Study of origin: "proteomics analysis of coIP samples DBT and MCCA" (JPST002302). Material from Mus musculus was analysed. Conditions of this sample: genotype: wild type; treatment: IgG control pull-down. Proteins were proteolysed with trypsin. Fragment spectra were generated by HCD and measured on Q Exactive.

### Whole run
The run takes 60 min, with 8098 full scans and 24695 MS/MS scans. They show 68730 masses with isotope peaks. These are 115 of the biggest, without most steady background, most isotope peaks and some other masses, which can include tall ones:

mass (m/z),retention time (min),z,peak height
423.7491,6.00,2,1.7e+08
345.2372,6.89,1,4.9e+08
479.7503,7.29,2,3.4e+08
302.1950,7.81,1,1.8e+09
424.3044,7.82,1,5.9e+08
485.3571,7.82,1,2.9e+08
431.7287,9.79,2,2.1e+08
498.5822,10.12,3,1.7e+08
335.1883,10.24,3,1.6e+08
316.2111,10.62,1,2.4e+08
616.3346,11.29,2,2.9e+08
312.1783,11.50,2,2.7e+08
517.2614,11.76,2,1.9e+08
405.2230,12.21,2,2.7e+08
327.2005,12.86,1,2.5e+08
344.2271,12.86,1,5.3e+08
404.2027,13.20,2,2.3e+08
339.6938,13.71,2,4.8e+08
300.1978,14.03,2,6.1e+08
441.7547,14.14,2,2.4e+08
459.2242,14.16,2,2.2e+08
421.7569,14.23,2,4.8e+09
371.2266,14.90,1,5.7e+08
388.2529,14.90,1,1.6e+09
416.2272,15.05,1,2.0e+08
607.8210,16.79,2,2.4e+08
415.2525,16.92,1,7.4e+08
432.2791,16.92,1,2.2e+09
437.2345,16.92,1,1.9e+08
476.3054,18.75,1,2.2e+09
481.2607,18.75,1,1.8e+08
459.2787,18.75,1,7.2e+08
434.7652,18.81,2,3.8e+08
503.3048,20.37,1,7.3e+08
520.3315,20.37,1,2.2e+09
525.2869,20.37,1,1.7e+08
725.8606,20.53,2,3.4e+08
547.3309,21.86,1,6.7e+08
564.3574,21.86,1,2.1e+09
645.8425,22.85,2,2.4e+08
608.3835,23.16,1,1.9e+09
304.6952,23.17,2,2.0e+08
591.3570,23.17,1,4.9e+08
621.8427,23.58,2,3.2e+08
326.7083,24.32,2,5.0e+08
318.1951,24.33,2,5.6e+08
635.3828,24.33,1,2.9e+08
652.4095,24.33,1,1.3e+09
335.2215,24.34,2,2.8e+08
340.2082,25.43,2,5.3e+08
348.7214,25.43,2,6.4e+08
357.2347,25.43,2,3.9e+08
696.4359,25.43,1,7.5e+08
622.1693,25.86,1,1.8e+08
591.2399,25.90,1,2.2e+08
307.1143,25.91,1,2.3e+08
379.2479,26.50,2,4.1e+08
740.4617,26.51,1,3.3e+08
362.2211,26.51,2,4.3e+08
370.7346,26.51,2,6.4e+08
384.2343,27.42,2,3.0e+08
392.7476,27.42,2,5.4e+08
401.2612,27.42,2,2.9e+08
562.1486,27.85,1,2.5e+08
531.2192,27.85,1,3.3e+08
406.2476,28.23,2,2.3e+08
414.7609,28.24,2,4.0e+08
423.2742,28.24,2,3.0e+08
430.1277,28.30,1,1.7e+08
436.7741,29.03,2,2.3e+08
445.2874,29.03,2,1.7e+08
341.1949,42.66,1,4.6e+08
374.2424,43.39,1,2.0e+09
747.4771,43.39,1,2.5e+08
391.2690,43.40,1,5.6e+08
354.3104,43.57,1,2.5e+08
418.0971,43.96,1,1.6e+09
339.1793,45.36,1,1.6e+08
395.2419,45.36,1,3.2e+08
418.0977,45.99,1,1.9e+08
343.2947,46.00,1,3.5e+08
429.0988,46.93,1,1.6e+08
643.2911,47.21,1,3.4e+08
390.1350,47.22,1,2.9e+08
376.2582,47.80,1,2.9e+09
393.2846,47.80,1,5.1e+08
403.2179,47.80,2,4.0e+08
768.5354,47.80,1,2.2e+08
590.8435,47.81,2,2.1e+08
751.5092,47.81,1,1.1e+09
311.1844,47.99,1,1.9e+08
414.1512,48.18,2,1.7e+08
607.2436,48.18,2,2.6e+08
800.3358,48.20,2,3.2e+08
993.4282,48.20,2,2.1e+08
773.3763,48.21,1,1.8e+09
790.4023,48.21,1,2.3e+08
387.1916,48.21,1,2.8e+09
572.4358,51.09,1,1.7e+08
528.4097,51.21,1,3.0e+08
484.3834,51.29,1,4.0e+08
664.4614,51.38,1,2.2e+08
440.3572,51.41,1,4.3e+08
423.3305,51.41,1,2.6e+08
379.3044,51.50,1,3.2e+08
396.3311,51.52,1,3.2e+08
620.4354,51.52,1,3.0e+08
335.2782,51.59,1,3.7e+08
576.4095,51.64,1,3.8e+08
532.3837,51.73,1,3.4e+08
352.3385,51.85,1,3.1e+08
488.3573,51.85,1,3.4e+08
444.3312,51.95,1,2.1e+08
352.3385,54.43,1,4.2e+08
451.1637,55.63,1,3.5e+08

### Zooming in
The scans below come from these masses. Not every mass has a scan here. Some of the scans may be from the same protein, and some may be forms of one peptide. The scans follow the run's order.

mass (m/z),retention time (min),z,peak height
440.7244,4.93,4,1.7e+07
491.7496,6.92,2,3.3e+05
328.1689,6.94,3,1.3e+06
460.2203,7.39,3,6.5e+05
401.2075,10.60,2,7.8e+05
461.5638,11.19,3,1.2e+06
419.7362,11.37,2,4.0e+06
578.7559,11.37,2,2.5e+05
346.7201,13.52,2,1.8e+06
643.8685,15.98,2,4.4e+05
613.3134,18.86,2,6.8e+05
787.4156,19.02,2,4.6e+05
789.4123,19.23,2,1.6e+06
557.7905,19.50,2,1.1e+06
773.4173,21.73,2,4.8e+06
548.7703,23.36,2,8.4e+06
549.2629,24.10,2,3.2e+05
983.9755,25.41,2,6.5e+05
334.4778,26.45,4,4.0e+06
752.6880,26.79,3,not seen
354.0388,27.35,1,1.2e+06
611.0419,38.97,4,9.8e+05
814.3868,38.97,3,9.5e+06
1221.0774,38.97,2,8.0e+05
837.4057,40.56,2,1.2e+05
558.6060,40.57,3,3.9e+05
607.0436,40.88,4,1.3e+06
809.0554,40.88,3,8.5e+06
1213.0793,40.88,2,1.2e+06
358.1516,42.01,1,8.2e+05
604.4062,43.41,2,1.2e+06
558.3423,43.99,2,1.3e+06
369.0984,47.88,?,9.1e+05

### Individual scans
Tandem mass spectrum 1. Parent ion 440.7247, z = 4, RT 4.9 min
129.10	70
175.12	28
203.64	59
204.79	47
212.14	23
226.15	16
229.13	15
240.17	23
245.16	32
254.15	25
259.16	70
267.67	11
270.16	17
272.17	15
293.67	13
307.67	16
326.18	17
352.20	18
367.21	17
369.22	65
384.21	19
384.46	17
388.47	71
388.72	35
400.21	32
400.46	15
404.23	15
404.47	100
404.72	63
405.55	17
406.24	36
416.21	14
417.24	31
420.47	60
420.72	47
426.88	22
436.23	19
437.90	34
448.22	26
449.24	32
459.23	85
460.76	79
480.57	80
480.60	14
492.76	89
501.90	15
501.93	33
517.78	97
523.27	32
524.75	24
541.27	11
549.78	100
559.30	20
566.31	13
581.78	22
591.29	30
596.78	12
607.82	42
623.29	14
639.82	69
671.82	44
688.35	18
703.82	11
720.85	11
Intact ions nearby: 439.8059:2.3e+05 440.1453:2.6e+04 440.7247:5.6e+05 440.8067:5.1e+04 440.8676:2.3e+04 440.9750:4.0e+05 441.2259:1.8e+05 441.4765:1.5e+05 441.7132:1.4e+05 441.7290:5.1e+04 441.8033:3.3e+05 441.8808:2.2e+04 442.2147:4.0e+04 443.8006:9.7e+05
Peptide call: unidentified

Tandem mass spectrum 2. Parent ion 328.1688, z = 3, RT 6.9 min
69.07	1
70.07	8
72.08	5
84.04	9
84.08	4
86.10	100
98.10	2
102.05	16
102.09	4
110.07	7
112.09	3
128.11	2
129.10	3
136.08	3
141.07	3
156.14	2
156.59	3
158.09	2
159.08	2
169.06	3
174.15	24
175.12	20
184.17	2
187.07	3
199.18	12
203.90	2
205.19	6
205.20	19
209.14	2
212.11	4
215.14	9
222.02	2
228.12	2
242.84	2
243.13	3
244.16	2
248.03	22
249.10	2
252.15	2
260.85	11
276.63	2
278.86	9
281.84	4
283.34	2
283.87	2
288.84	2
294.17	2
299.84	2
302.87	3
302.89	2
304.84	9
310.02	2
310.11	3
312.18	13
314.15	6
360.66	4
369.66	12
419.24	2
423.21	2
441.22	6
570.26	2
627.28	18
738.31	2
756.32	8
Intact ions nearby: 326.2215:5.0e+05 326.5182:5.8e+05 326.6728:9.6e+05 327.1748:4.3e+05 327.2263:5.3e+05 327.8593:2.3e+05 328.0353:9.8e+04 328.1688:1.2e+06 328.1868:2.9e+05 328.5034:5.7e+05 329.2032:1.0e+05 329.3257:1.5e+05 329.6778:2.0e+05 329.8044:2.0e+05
Peptide call: LLEGEEHR
Probability correct: 99%
Assignments: {"86.10": "immonium L/I", "175.12": "y1+", "627.28": "y5+", "102.05": "immonium E", "312.18": "y2+", "199.18": "a2+", "369.66": "y6-H2O++", "84.04": "immonium E-H2O", "215.14": "internal-LE-CO", "756.32": "y6+", "110.07": "immonium H", "314.15": "y5++", "441.22": "y3+", "212.11": "y3-H2O++", "112.09": "immonium R-NH3", "243.13": "internal-LE", "169.06": "internal-EG-H2O", "187.07": "internal-EG", "156.59": "y2++", "159.08": "internal-EG-CO", "276.63": "y4-H2O++", "423.21": "y3-H2O+", "738.31": "y6-H2O+", "294.17": "y2-H2O+", "570.26": "y4+", "158.09": "y1-NH3+"}

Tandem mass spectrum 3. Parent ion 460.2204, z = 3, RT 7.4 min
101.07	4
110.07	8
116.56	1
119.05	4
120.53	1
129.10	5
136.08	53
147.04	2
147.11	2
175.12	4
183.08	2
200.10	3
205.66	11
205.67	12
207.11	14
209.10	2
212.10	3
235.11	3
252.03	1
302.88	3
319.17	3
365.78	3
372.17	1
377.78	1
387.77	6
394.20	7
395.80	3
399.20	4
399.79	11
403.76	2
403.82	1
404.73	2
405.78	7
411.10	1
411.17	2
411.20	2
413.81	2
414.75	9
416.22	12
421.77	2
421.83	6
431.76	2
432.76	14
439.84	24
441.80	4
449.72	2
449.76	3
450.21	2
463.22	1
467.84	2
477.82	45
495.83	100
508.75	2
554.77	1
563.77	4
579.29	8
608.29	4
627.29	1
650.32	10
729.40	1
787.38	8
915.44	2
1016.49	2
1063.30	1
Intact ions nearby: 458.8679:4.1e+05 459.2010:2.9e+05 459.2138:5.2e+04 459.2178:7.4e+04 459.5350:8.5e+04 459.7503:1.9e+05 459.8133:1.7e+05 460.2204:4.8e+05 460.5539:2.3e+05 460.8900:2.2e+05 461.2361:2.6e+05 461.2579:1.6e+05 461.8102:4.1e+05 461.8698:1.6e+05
Peptide call: YAQTQHAYPGSR
Probability correct: 99%
From: Nidogen-2 (Nid2, O88322)
Assignments: {"136.08": "immonium Y", "207.11": "a2+", "416.22": "y4+", "650.32": "y6+", "579.29": "y5+", "110.07": "immonium H", "787.38": "y7+", "394.20": "y7++", "101.07": "immonium Q", "608.29": "y11++", "175.12": "y1+", "399.20": "y4-NH3+", "563.77": "y10-H2O++", "235.11": "b2+", "200.10": "y4-NH3++", "319.17": "y3+", "915.44": "y8+", "1016.49": "y9+", "508.75": "y9++", "372.17": "internal-HAY"}

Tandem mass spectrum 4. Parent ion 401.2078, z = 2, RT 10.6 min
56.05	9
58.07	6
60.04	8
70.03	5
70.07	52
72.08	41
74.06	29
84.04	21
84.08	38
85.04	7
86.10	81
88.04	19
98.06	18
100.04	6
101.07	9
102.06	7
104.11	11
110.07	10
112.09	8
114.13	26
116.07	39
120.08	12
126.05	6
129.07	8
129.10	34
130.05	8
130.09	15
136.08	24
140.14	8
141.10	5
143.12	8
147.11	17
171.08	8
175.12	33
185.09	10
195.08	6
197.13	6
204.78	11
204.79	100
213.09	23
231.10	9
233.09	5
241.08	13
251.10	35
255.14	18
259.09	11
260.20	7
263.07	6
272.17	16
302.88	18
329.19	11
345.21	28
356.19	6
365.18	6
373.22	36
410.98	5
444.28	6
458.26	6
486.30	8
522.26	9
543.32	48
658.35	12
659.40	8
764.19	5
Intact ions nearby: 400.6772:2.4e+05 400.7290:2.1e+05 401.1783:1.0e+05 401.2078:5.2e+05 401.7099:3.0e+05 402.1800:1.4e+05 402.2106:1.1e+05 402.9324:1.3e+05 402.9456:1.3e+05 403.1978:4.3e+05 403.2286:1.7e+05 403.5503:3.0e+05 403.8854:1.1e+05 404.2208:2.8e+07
Peptide call: EEGLTPR
Probability correct: 98%
From: Methionine--tRNA ligase, cytoplasmic (Mars1, Q68FL6)
Assignments: {"86.10": "immonium L/I", "70.07": "immonium P", "543.32": "y5+", "373.22": "y3+", "175.12": "y1+", "74.06": "immonium T", "84.04": "immonium E-H2O", "255.14": "y2-NH3+", "272.17": "y2+", "241.08": "b2-H2O+", "259.09": "b2+", "231.10": "a2+", "112.09": "immonium R-NH3", "486.30": "y4+", "102.06": "a1+", "356.19": "y3-NH3+"}

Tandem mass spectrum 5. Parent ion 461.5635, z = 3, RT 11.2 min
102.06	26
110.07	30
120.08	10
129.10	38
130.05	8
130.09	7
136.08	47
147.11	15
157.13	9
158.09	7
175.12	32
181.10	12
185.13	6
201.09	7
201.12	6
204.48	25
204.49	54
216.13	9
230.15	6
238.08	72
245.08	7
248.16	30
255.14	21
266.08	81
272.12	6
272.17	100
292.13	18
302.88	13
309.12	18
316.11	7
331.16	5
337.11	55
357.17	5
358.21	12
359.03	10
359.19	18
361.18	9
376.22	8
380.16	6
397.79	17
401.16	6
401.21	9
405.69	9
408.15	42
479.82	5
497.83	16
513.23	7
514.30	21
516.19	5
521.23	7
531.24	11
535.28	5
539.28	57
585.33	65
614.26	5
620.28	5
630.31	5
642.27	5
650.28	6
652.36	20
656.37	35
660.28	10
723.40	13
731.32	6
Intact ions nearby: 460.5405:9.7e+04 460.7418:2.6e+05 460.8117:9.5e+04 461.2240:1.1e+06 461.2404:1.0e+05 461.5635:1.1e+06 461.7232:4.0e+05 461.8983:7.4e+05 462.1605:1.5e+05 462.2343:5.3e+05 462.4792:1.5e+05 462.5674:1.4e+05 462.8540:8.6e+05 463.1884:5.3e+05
Peptide call: SKDEAEALYQTK
Probability correct: 99%
From: Keratin, type II cytoskeletal 1b (Krt77, Q6IFZ6) (or a close relative), a common contaminant
Assignments: {"539.28": "y4+", "136.08": "immonium Y", "129.10": "y1-H2O+", "248.16": "y2+", "102.06": "immonium E", "652.36": "y5+", "359.19": "y3-NH3+", "147.11": "y1+", "723.40": "y6+", "358.21": "y3-H2O+", "531.24": "b5+", "660.28": "b6+", "216.13": "b2+", "376.22": "y3+", "130.09": "y1-NH3+", "316.11": "internal-DEA", "513.23": "b5-H2O+", "230.15": "y2-H2O+", "731.32": "b7+", "272.12": "internal-AEA", "401.16": "internal-EAEA", "331.16": "b3+", "642.27": "b6-H2O+"}

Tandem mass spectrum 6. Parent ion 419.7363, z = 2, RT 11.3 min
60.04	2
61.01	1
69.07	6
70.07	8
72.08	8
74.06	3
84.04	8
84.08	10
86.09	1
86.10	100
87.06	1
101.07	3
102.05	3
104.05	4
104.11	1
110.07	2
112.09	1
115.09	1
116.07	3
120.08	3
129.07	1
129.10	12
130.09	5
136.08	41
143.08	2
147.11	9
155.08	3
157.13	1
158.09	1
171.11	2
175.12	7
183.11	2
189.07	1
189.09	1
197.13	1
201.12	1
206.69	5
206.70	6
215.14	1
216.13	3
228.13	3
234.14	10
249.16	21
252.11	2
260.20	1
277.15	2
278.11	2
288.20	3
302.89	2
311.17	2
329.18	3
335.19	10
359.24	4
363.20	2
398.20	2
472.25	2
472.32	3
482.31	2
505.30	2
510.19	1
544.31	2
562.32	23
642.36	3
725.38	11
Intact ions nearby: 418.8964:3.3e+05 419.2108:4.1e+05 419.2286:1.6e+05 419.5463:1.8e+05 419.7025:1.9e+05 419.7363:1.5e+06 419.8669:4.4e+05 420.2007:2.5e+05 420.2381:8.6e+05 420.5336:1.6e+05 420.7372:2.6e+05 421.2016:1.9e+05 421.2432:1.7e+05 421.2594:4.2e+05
Peptide call: IYGGLTSK
Probability correct: 99%
From: Programmed cell death 6-interacting protein (Pdcd6ip, Q9WU78)
Assignments: {"86.10": "immonium L/I", "136.08": "immonium Y", "562.32": "y6+", "249.16": "a2+", "129.10": "y1-H2O+", "725.38": "y7+", "335.19": "y3+", "84.08": "immonium K-NH3", "234.14": "y2+", "147.11": "y1+", "130.09": "y1-NH3+", "329.18": "internal-GGLT", "216.13": "y2-H2O+", "74.06": "immonium T", "228.13": "internal-GGL", "505.30": "y5+", "278.11": "internal-YGG", "60.04": "immonium S", "363.20": "y7++", "544.31": "y6-H2O+", "171.11": "internal-GL", "277.15": "b2+", "215.14": "internal-LT", "197.13": "internal-LT-H2O", "189.09": "internal-TS"}

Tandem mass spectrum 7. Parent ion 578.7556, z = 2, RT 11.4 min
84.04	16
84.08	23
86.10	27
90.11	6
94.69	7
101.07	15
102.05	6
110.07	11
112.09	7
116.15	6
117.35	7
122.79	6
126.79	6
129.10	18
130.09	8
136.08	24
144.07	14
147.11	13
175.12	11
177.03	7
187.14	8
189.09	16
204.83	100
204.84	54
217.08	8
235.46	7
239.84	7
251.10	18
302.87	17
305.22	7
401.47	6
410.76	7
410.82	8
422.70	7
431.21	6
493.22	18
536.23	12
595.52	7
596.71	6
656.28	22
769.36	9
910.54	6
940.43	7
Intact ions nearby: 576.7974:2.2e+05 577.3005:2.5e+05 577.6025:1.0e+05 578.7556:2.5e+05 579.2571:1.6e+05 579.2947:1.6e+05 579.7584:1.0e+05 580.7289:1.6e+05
Peptide call: DTGNLYC[+57.0215]TGR
Probability correct: 99%
From: Desmocollin-2 (Dsc2, P55292)
Assignments: {"86.10": "immonium L/I", "136.08": "immonium Y", "656.28": "y5+", "493.22": "y4+", "189.09": "a2+", "175.12": "y1+", "769.36": "y6+", "217.08": "b2+", "940.43": "y8+", "112.09": "immonium R-NH3"}

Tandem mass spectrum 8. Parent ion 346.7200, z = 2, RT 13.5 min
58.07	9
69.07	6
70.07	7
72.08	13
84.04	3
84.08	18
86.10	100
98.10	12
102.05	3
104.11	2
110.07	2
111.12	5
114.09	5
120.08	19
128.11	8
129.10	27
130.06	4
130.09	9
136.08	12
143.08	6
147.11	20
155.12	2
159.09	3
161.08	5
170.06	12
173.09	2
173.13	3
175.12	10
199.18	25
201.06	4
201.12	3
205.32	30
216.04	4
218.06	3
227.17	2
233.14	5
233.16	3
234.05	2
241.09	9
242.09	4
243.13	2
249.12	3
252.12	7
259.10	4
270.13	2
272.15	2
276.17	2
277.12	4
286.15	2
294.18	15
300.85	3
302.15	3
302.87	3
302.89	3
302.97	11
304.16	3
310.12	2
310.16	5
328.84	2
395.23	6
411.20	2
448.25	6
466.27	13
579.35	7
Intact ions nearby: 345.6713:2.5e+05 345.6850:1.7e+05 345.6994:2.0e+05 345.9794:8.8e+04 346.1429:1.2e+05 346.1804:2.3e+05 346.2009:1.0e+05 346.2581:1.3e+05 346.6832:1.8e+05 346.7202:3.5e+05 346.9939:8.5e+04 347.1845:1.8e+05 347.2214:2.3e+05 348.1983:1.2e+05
Peptide call: no reliable match

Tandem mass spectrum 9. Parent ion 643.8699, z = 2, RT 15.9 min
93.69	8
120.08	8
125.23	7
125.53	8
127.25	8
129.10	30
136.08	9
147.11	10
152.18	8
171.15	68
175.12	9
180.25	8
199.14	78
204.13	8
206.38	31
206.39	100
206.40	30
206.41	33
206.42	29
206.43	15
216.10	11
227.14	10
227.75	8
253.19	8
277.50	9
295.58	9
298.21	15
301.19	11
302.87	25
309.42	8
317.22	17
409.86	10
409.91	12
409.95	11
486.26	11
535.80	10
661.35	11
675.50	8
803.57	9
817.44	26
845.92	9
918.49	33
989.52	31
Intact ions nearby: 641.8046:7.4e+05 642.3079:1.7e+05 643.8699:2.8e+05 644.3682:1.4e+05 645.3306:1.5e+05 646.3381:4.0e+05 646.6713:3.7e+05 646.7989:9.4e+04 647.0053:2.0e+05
Peptide call: VVVATGVNTEIGK
Probability correct: 99%
From: Sarcoplasmic/endoplasmic reticulum calcium ATPase 2 (Atp2a2, O55143)
Assignments: {"199.14": "b2+", "171.15": "a2+", "918.49": "y9+", "989.52": "y10+", "129.10": "y1-H2O+", "817.44": "y8+", "317.22": "y3+", "298.21": "b3+", "661.35": "y6+", "486.26": "y10-H2O++", "147.11": "y1+", "535.80": "y11-H2O++", "204.13": "y2+"}

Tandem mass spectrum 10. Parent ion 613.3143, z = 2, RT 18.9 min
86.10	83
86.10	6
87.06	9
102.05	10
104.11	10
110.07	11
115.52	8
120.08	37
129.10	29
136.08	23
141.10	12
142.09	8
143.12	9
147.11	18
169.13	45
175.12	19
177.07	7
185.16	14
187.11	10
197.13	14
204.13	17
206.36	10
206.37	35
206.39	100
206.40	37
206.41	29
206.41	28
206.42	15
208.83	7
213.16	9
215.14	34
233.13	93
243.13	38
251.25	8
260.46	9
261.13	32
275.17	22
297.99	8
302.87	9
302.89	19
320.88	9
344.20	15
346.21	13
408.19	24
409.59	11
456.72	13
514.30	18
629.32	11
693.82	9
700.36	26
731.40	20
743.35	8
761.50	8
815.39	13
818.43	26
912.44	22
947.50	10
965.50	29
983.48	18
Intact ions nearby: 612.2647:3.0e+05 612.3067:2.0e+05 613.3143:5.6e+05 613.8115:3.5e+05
Peptide call: M[+15.9949]LFSGTNIAAGK
Probability correct: 99%
From: Sarcoplasmic/endoplasmic reticulum calcium ATPase 2 (Atp2a2, O55143) (or a close relative)
Assignments: {"233.13": "a2+", "86.10": "immonium L/I", "120.08": "immonium F", "261.13": "b2+", "129.10": "y1-H2O+", "965.50": "y10+", "818.43": "y9+", "408.19": "b3+", "275.17": "y3+", "731.40": "y8+", "147.11": "y1+", "204.13": "y2+", "344.20": "b3-CH4SO+", "197.13": "b2-CH4SO+", "346.21": "y4+", "187.11": "y2-NH3+", "947.50": "y10-H2O+", "87.06": "immonium N"}

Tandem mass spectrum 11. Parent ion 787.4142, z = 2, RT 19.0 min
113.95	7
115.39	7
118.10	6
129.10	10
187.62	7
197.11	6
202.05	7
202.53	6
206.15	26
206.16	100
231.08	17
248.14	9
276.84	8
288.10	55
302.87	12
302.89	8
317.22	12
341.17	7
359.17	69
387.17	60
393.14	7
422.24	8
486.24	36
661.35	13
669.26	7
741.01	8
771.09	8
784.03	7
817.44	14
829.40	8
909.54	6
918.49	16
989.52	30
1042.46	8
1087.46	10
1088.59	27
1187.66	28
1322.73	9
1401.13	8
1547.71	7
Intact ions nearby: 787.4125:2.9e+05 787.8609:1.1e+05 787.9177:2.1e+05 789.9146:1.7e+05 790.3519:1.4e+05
Compared with scan 9, this peptide measures about 287.09 Da heavier. Recurring here: scan 9's y3+, y6+, y8+, y9+ and y10+. Shifted by that mass: that scan's b2+ to 486.24 (b5+ here).
Peptide call: [+27.9949]-AMGVVVATGVNTEIGK
Probability correct: 90%
From: Sarcoplasmic/endoplasmic reticulum calcium ATPase 2 (Atp2a2, O55143)
Assignments: {"359.17": "a4+", "387.17": "b4+", "288.10": "b3+", "486.24": "b5+", "989.52": "y10+", "1187.66": "y12+", "1088.59": "y11+", "231.08": "b2+", "918.49": "y9+", "817.44": "y8+", "661.35": "y6+", "317.22": "y3+", "129.10": "y1-H2O+"}

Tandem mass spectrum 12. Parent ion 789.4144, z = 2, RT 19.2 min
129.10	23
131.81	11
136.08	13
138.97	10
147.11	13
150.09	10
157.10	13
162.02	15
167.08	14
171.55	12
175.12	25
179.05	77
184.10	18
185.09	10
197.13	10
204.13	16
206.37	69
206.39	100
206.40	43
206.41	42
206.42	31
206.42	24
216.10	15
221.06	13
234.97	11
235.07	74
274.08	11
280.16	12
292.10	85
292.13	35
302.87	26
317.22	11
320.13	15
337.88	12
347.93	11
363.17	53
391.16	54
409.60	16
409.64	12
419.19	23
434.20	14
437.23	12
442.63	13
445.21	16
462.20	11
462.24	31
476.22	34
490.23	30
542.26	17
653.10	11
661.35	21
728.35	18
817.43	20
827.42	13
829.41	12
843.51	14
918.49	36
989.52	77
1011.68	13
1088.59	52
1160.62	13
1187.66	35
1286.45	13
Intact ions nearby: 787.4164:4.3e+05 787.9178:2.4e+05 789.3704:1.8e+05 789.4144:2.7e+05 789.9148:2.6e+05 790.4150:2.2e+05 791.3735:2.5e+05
Relative to scan 11, this peptide measures about 4.00 Da heavier. The peaks in common include that scan's y3+, y6+, y8+, y9+, y10+, y11+ and y12+. Moved by the same mass: that scan's b2+ to 235.07, b3+ to 292.10, b4+ to 391.16, b5+ to 490.23.
Peptide call: AM[+31.9898]GVVVATGVNTEIGK
Probability correct: 85%
From: Sarcoplasmic/endoplasmic reticulum calcium ATPase 2 (Atp2a2, O55143)
Assignments: {"292.10": "b3+", "989.52": "y10+", "235.07": "b2+", "391.16": "b4+", "363.17": "a4+", "1088.59": "y11+", "918.49": "y9+", "1187.66": "y12+", "462.24": "a5+", "490.23": "b5+", "419.19": "internal-M[+31.9898]GVV", "129.10": "y1-H2O+", "661.35": "y6+", "817.43": "y8+", "204.13": "y2+", "320.13": "internal-M[+31.9898]GV", "147.11": "y1+", "317.22": "y3+"}

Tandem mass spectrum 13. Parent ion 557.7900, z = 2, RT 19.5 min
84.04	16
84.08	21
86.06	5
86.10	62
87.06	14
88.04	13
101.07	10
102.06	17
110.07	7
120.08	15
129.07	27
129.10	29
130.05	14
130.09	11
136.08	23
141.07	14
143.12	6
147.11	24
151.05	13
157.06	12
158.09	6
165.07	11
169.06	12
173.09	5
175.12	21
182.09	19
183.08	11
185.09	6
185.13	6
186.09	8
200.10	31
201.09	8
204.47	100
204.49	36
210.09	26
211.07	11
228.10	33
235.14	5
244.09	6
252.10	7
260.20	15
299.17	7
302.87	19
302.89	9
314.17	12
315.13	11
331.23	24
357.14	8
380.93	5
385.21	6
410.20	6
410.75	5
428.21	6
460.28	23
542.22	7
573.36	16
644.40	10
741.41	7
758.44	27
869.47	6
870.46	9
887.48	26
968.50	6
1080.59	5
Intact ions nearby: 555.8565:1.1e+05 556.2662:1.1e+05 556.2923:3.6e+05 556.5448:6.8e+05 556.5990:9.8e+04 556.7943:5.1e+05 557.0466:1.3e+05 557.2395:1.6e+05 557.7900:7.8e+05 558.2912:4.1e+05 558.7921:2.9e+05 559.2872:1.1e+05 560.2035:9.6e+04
Peptide call: [+42.0106]-NAENAIEALK
Probability correct: 85%
From: Sarcoplasmic/endoplasmic reticulum calcium ATPase 2 (Atp2a2, O55143) (or a close relative)
Assignments: {"86.10": "immonium L/I", "228.10": "b2+", "200.10": "a2+", "129.10": "y1-H2O+", "129.07": "a1+", "758.44": "y7+", "887.48": "y8+", "210.09": "b2-H2O+", "147.11": "y1+", "331.23": "y3+", "460.28": "y4+", "84.08": "immonium K-NH3", "102.06": "immonium E", "84.04": "immonium E-H2O", "573.36": "y5+", "260.20": "y2+", "87.06": "immonium N", "314.17": "internal-AIE", "157.06": "b1+", "315.13": "internal-AEN", "130.09": "y1-NH3+", "211.07": "b2-NH3+", "183.08": "internal-AE-H2O", "644.40": "y6+", "870.46": "y8-NH3+", "201.09": "internal-AE", "357.14": "b3+", "186.09": "internal-NA", "299.17": "internal-NAI", "741.41": "y7-NH3+", "542.22": "b5+", "385.21": "internal-AIEA", "158.09": "internal-NA-CO", "428.21": "internal-ENAI", "244.09": "internal-EN", "869.47": "y8-H2O+", "185.13": "internal-AI", "173.09": "internal-AE-CO"}

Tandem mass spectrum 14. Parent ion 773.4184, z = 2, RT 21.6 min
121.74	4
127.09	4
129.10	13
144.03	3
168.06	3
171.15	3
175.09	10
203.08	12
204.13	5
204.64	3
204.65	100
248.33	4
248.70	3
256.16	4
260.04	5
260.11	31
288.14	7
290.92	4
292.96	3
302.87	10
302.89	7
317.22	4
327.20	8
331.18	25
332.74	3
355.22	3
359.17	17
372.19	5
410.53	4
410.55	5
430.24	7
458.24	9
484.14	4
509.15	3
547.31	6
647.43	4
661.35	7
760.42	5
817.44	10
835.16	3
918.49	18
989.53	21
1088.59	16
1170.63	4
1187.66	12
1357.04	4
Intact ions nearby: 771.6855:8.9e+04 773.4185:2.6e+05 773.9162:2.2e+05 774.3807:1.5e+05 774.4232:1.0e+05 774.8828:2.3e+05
Relative to scan 11, this peptide measures about 27.99 Da lighter. The peaks in common include that scan's y3+, y6+, y8+, y9+, y10+, y11+ and y12+. Shifted by that mass: scan 11's b2+ to 203.08, b3+ to 260.11, b4+ to 359.17, b5+ to 458.24.
Peptide call: AMGVVVATGVNTEIGK
Probability correct: 99%
From: Sarcoplasmic/endoplasmic reticulum calcium ATPase 2 (Atp2a2, O55143)
Assignments: {"260.11": "b3+", "331.18": "a4+", "989.53": "y10+", "918.49": "y9+", "359.17": "b4+", "1088.59": "y11+", "129.10": "y1-H2O+", "1187.66": "y12+", "203.08": "b2+", "175.09": "a2+", "817.44": "y8+", "458.24": "b5+", "288.14": "internal-MGV", "430.24": "a5+", "661.35": "y6+", "547.31": "y5+", "372.19": "internal-TGVN", "204.13": "y2+", "760.42": "y7+", "1170.63": "y12-NH3+", "317.22": "y3+", "256.16": "internal-GVV"}

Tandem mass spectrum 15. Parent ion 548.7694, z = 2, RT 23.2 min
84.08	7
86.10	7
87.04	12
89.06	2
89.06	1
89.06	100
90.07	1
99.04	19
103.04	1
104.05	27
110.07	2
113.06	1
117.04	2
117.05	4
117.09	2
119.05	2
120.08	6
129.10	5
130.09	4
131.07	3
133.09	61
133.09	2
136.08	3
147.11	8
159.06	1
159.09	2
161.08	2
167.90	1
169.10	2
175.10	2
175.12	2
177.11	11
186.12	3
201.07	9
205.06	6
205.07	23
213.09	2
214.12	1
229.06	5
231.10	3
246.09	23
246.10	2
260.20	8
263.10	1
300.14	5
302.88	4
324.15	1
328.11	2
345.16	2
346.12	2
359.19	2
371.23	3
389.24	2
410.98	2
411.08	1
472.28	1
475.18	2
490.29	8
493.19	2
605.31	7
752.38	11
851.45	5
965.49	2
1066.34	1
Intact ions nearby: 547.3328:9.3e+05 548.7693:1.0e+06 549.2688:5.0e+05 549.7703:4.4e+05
Peptide call: MNVFDTELK
Probability correct: 99%
From: Sarcoplasmic/endoplasmic reticulum calcium ATPase 2 (Atp2a2, O55143)
Assignments: {"104.05": "immonium M", "246.09": "b2+", "752.38": "y6+", "260.20": "y2+", "147.11": "y1+", "490.29": "y4+", "86.10": "immonium L/I", "605.31": "y5+", "84.08": "immonium K-NH3", "120.08": "immonium F", "851.45": "y7+", "229.06": "b2-NH3+", "129.10": "y1-H2O+", "130.09": "y1-NH3+", "371.23": "y3-H2O+", "965.49": "y8+", "346.12": "internal-DTE", "345.16": "b3+", "493.19": "internal-FDTE", "328.11": "internal-DTE-H2O", "389.24": "y3+", "472.28": "y4-H2O+"}

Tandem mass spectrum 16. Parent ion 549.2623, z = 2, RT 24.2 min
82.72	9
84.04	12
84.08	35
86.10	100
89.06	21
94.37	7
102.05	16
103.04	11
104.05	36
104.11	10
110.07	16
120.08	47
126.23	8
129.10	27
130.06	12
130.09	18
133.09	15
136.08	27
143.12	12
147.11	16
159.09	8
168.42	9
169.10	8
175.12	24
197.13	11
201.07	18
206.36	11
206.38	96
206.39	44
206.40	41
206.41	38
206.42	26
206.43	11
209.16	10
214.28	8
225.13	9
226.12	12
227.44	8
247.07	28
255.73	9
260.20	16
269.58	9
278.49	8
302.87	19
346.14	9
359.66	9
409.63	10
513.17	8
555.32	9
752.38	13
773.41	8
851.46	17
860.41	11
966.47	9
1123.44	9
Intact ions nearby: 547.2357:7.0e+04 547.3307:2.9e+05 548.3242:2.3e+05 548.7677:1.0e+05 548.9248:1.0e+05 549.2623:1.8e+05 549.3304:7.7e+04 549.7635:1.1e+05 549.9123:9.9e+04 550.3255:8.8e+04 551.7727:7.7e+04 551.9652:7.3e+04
Relative to scan 15, this peptide measures about 0.99 Da heavier. Shared peaks include that scan's y1+, y2+, y6+ and y7+. Shifted by that mass: scan 15's b2+ to 247.07, b3+ to 346.14, y8+ to 966.47.
Peptide call: MN[+0.9840]VFDTELK
Probability correct: 99%
From: Sarcoplasmic/endoplasmic reticulum calcium ATPase 2 (Atp2a2, O55143)
Assignments: {"86.10": "immonium L/I", "120.08": "immonium F", "104.05": "immonium M", "84.08": "immonium K-NH3", "247.07": "b2+", "129.10": "y1-H2O+", "130.09": "y1-NH3+", "851.46": "y7+", "260.20": "y2+", "102.05": "immonium E", "147.11": "y1+", "752.38": "y6+", "84.04": "immonium E-H2O", "346.14": "b3+", "966.47": "y8+"}

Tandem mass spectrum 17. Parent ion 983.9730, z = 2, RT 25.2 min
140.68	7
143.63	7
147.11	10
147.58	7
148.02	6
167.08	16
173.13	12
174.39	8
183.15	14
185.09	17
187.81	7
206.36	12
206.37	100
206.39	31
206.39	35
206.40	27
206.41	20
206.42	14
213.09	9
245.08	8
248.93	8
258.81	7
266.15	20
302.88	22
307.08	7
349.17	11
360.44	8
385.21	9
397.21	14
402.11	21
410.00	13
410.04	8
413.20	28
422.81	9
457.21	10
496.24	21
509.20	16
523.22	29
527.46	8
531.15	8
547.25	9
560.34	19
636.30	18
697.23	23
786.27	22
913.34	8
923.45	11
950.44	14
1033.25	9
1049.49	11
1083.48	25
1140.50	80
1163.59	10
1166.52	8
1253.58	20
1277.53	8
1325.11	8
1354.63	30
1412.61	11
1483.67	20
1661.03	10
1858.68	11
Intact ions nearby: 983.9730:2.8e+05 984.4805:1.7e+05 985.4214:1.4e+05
Peptide call: SLPSVETLGC[+57.0215]TSVIC[+71.0371]SDK
Probability correct: 90%
From: Sarcoplasmic/endoplasmic reticulum calcium ATPase 2 (Atp2a2, O55143) (or a close relative)
Assignments: {"1140.50": "y10+", "1354.63": "y12+", "523.22": "y4+", "413.20": "internal-PSVE", "1083.48": "y9+", "1253.58": "y11+", "1483.67": "y13+", "636.30": "y5+", "173.13": "a2+", "349.17": "y3+", "923.45": "y8+", "147.11": "y1+", "385.21": "b4+"}

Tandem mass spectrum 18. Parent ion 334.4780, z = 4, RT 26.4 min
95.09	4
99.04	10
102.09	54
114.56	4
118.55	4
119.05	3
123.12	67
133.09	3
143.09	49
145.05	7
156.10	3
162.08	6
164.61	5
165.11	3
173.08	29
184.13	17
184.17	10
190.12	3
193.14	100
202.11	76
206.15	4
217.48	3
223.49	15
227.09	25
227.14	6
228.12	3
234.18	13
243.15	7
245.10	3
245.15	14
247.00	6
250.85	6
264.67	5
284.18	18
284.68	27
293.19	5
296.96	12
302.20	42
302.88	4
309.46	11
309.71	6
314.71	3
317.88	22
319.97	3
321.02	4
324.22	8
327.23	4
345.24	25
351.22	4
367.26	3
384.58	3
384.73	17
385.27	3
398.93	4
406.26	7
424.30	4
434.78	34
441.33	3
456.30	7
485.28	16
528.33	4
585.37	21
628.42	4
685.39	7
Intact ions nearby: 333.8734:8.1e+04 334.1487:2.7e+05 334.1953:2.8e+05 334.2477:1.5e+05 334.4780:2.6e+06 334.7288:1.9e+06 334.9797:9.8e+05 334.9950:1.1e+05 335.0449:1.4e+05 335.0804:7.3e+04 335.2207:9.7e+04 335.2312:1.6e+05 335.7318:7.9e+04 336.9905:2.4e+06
Peptide call: no confident match

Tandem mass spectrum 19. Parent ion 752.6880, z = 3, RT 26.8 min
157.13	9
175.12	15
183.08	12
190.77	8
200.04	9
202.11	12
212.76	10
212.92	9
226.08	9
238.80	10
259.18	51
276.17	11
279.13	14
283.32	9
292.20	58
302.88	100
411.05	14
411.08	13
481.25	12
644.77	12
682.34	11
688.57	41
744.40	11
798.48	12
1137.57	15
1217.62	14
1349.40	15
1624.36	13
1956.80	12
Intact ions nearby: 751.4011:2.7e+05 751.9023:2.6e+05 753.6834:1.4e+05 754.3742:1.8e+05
Peptide call: unassigned

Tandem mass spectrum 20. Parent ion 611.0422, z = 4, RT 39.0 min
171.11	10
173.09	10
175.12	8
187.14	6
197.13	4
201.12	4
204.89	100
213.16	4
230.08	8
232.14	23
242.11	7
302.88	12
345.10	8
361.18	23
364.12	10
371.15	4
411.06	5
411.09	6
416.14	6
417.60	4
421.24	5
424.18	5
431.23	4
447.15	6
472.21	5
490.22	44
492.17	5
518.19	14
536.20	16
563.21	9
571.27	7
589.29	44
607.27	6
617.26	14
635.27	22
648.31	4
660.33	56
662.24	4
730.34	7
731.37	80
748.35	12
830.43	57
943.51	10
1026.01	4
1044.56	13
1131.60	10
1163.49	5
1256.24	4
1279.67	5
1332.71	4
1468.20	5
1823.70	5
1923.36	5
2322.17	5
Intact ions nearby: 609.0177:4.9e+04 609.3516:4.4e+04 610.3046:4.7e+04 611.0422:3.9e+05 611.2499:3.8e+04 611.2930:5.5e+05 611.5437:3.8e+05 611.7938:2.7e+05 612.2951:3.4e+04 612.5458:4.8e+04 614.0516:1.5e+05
Peptide call: TASEM[+15.9949]VLADDNFSTIVAAVEEGR
Probability correct: 99%
From: Sarcoplasmic/endoplasmic reticulum calcium ATPase 2 (Atp2a2, O55143) (or a close relative)
Assignments: {"731.37": "y7+", "830.43": "y8+", "660.33": "y6+", "490.22": "y4+", "589.29": "y5+", "361.18": "y3+", "232.14": "y2+", "635.27": "b6+", "536.20": "b5+", "617.26": "b6-H2O+", "518.19": "b5-H2O+", "1044.56": "y10+", "748.35": "b7+", "364.12": "internal-SEM[+15.9949]", "943.51": "y9+", "171.11": "internal-VA", "173.09": "b2+", "1131.60": "y11+", "230.08": "internal-DN", "345.10": "internal-DDN", "175.12": "y1+", "571.27": "b6-CH4SO+", "730.34": "b7-H2O+", "242.11": "b3-H2O+", "416.14": "internal-ADDN", "607.27": "a6+", "492.17": "internal-DDNF", "472.21": "y4-H2O+", "1163.49": "b11+", "371.15": "b4-H2O+", "213.16": "internal-VL"}

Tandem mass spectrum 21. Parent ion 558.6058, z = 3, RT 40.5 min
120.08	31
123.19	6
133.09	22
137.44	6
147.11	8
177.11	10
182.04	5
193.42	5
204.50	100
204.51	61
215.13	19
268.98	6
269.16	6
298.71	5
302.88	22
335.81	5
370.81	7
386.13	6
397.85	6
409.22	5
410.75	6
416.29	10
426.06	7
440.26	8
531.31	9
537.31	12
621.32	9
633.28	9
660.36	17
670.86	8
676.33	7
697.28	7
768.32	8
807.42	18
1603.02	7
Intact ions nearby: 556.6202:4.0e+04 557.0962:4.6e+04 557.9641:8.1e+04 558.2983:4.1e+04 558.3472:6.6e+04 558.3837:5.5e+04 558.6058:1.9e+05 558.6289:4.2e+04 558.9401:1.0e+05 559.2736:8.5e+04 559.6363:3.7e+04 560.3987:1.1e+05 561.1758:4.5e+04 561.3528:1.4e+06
Peptide call: ADM[+15.9949]VIEAVFEDLGVK with a sodium ion in place of a proton (+21.982 Da); the site is not settled
Probability correct: 90%
From: Trifunctional enzyme subunit alpha, mitochondrial (Hadha, Q8BMS1)
Assignments: {"120.08": "immonium F", "807.42": "y7+", "660.36": "y6+", "416.29": "y4+", "531.31": "y5+", "633.28": "b6-CH4SO+", "621.32": "y11++", "670.86": "y12++", "147.11": "y1+", "768.32": "b7+", "697.28": "b6+"}

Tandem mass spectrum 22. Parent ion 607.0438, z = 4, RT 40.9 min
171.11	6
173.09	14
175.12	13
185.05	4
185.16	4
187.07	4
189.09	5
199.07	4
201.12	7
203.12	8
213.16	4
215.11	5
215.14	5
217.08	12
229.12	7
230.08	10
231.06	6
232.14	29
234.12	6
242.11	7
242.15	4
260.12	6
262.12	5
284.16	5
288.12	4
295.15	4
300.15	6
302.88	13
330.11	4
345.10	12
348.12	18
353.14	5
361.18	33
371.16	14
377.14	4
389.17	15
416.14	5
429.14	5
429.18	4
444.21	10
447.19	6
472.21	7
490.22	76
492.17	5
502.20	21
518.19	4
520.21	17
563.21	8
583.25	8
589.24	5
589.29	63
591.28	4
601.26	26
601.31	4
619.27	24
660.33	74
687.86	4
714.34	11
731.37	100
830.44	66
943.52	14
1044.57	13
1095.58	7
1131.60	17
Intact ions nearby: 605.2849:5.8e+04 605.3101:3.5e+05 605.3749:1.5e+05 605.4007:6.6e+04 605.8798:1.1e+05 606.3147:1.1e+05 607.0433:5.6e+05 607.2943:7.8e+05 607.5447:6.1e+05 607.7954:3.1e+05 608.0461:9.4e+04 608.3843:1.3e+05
Relative to scan 20, the neutral mass is about 15.99 Da lighter. Recurring here: scan 20's y4+, y5+, y6+, y7+, y8+, y9+, y10+ and y11+. Moved by the same mass: scan 20's b5+ to 520.21, b6+ to 619.27.
Peptide call: TASEMVLADDNFSTIVAAVEEGR
Probability correct: 99%
From: Sarcoplasmic/endoplasmic reticulum calcium ATPase 2 (Atp2a2, O55143) (or a close relative)
Assignments: {"731.37": "y7+", "490.22": "y4+", "660.33": "y6+", "830.44": "y8+", "589.29": "y5+", "361.18": "y3+", "232.14": "y2+", "601.26": "b6-H2O+", "619.27": "b6+", "502.20": "b5-H2O+", "348.12": "internal-SEM", "1131.60": "y11+", "520.21": "b5+", "389.17": "b4+", "173.09": "b2+", "943.52": "y9+", "371.16": "b4-H2O+", "175.12": "y1+", "1044.57": "y10+", "217.08": "internal-SE", "345.10": "internal-DDN", "714.34": "b7-H2O+", "230.08": "internal-DN", "242.11": "b3-H2O+", "472.21": "y4-H2O+", "229.12": "internal-VE", "201.12": "internal-VE-CO", "231.06": "internal-DD", "234.12": "internal-NF-CO", "171.11": "internal-VA", "447.19": "internal-SEMV", "300.15": "internal-LAD", "260.12": "b3+", "189.09": "internal-ST", "416.14": "internal-ADDN", "492.17": "internal-DDNF", "215.11": "y2-NH3+", "215.14": "internal-TI", "262.12": "internal-NF", "199.07": "internal-SE-H2O", "213.16": "internal-VL", "187.07": "internal-AD", "330.11": "internal-SEM-H2O", "591.28": "a6+", "295.15": "y5++", "288.12": "internal-ASE", "377.14": "internal-DNF", "242.15": "internal-VAA", "185.16": "internal-VL-CO"}

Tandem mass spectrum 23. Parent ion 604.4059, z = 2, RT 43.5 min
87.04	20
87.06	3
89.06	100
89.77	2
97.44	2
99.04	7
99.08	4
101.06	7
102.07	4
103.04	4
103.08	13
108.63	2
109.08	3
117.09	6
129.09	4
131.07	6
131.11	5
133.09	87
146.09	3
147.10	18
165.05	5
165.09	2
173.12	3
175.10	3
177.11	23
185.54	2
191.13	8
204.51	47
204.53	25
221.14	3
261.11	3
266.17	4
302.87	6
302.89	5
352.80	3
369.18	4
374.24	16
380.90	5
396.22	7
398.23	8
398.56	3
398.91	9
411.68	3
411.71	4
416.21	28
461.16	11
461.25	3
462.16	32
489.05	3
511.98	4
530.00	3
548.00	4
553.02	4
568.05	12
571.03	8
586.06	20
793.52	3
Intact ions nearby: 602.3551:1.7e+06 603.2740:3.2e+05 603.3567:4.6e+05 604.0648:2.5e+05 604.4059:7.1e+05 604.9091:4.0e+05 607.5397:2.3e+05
Peptide call: unassigned

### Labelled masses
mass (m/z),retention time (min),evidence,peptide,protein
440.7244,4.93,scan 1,unknown,-
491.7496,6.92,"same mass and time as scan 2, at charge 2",LLEGEEHR,-
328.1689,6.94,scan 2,LLEGEEHR,-
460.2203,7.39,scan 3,YAQTQHAYPGSR,Nid2
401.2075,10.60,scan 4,EEGLTPR,Mars1
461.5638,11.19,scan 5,SKDEAEALYQTK,"Krt77 (or a close relative), a contaminant"
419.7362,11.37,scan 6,IYGGLTSK,Pdcd6ip
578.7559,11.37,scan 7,DTGNLYC[+57.0215]TGR,Dsc2
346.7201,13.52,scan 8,unknown,-
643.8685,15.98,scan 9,VVVATGVNTEIGK,Atp2a2
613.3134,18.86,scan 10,M[+15.9949]LFSGTNIAAGK,Atp2a2 (or a close relative)
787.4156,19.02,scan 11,[+27.9949]-AMGVVVATGVNTEIGK,Atp2a2
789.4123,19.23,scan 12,AM[+31.9898]GVVVATGVNTEIGK,Atp2a2
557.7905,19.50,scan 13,[+42.0106]-NAENAIEALK,Atp2a2 (or a close relative)
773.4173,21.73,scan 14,AMGVVVATGVNTEIGK,Atp2a2
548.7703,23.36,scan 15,MNVFDTELK,Atp2a2
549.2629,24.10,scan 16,MN[+0.9840]VFDTELK,Atp2a2
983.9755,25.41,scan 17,SLPSVETLGC[+57.0215]TSVIC[+71.0371]SDK,Atp2a2 (or a close relative)
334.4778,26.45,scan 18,unknown,-
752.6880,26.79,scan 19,unknown,-
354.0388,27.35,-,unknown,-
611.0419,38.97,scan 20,TASEM[+15.9949]VLADDNFSTIVAAVEEGR,Atp2a2 (or a close relative)
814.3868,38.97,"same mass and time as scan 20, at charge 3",TASEM[+15.9949]VLADDNFSTIVAAVEEGR,Atp2a2 (or a close relative)
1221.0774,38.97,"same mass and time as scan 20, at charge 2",TASEM[+15.9949]VLADDNFSTIVAAVEEGR,Atp2a2 (or a close relative)
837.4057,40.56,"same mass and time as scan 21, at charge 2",ADM[+15.9949]VIEAVFEDLGVK with a sodium ion in place of a proton (+21.982 Da) (unlocalised),Hadha
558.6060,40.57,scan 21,"ADM[+15.9949]VIEAVFEDLGVK, carrying a sodium ion in place of a proton (+21.982 Da) at an undetermined site",Hadha
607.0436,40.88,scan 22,TASEMVLADDNFSTIVAAVEEGR,Atp2a2 (or a close relative)
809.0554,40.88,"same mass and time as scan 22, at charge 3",TASEMVLADDNFSTIVAAVEEGR,Atp2a2 (or a close relative)
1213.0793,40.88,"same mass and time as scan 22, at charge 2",TASEMVLADDNFSTIVAAVEEGR,Atp2a2 (or a close relative)
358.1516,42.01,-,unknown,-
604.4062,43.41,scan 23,unknown,-
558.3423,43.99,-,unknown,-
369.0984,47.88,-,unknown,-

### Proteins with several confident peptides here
- Scans 9, 10, 11, 12, 13, 14, 15, 16, 17, 20 and 22: 7 peptides of Sarcoplasmic/endoplasmic reticulum calcium ATPase 2 (Atp2a2, O55143). These scans cover residues 111-120, 207-234, 335-352, 452-460 and 728-750 of its 1044 residues. 4 of the peptides could also come from a close relative.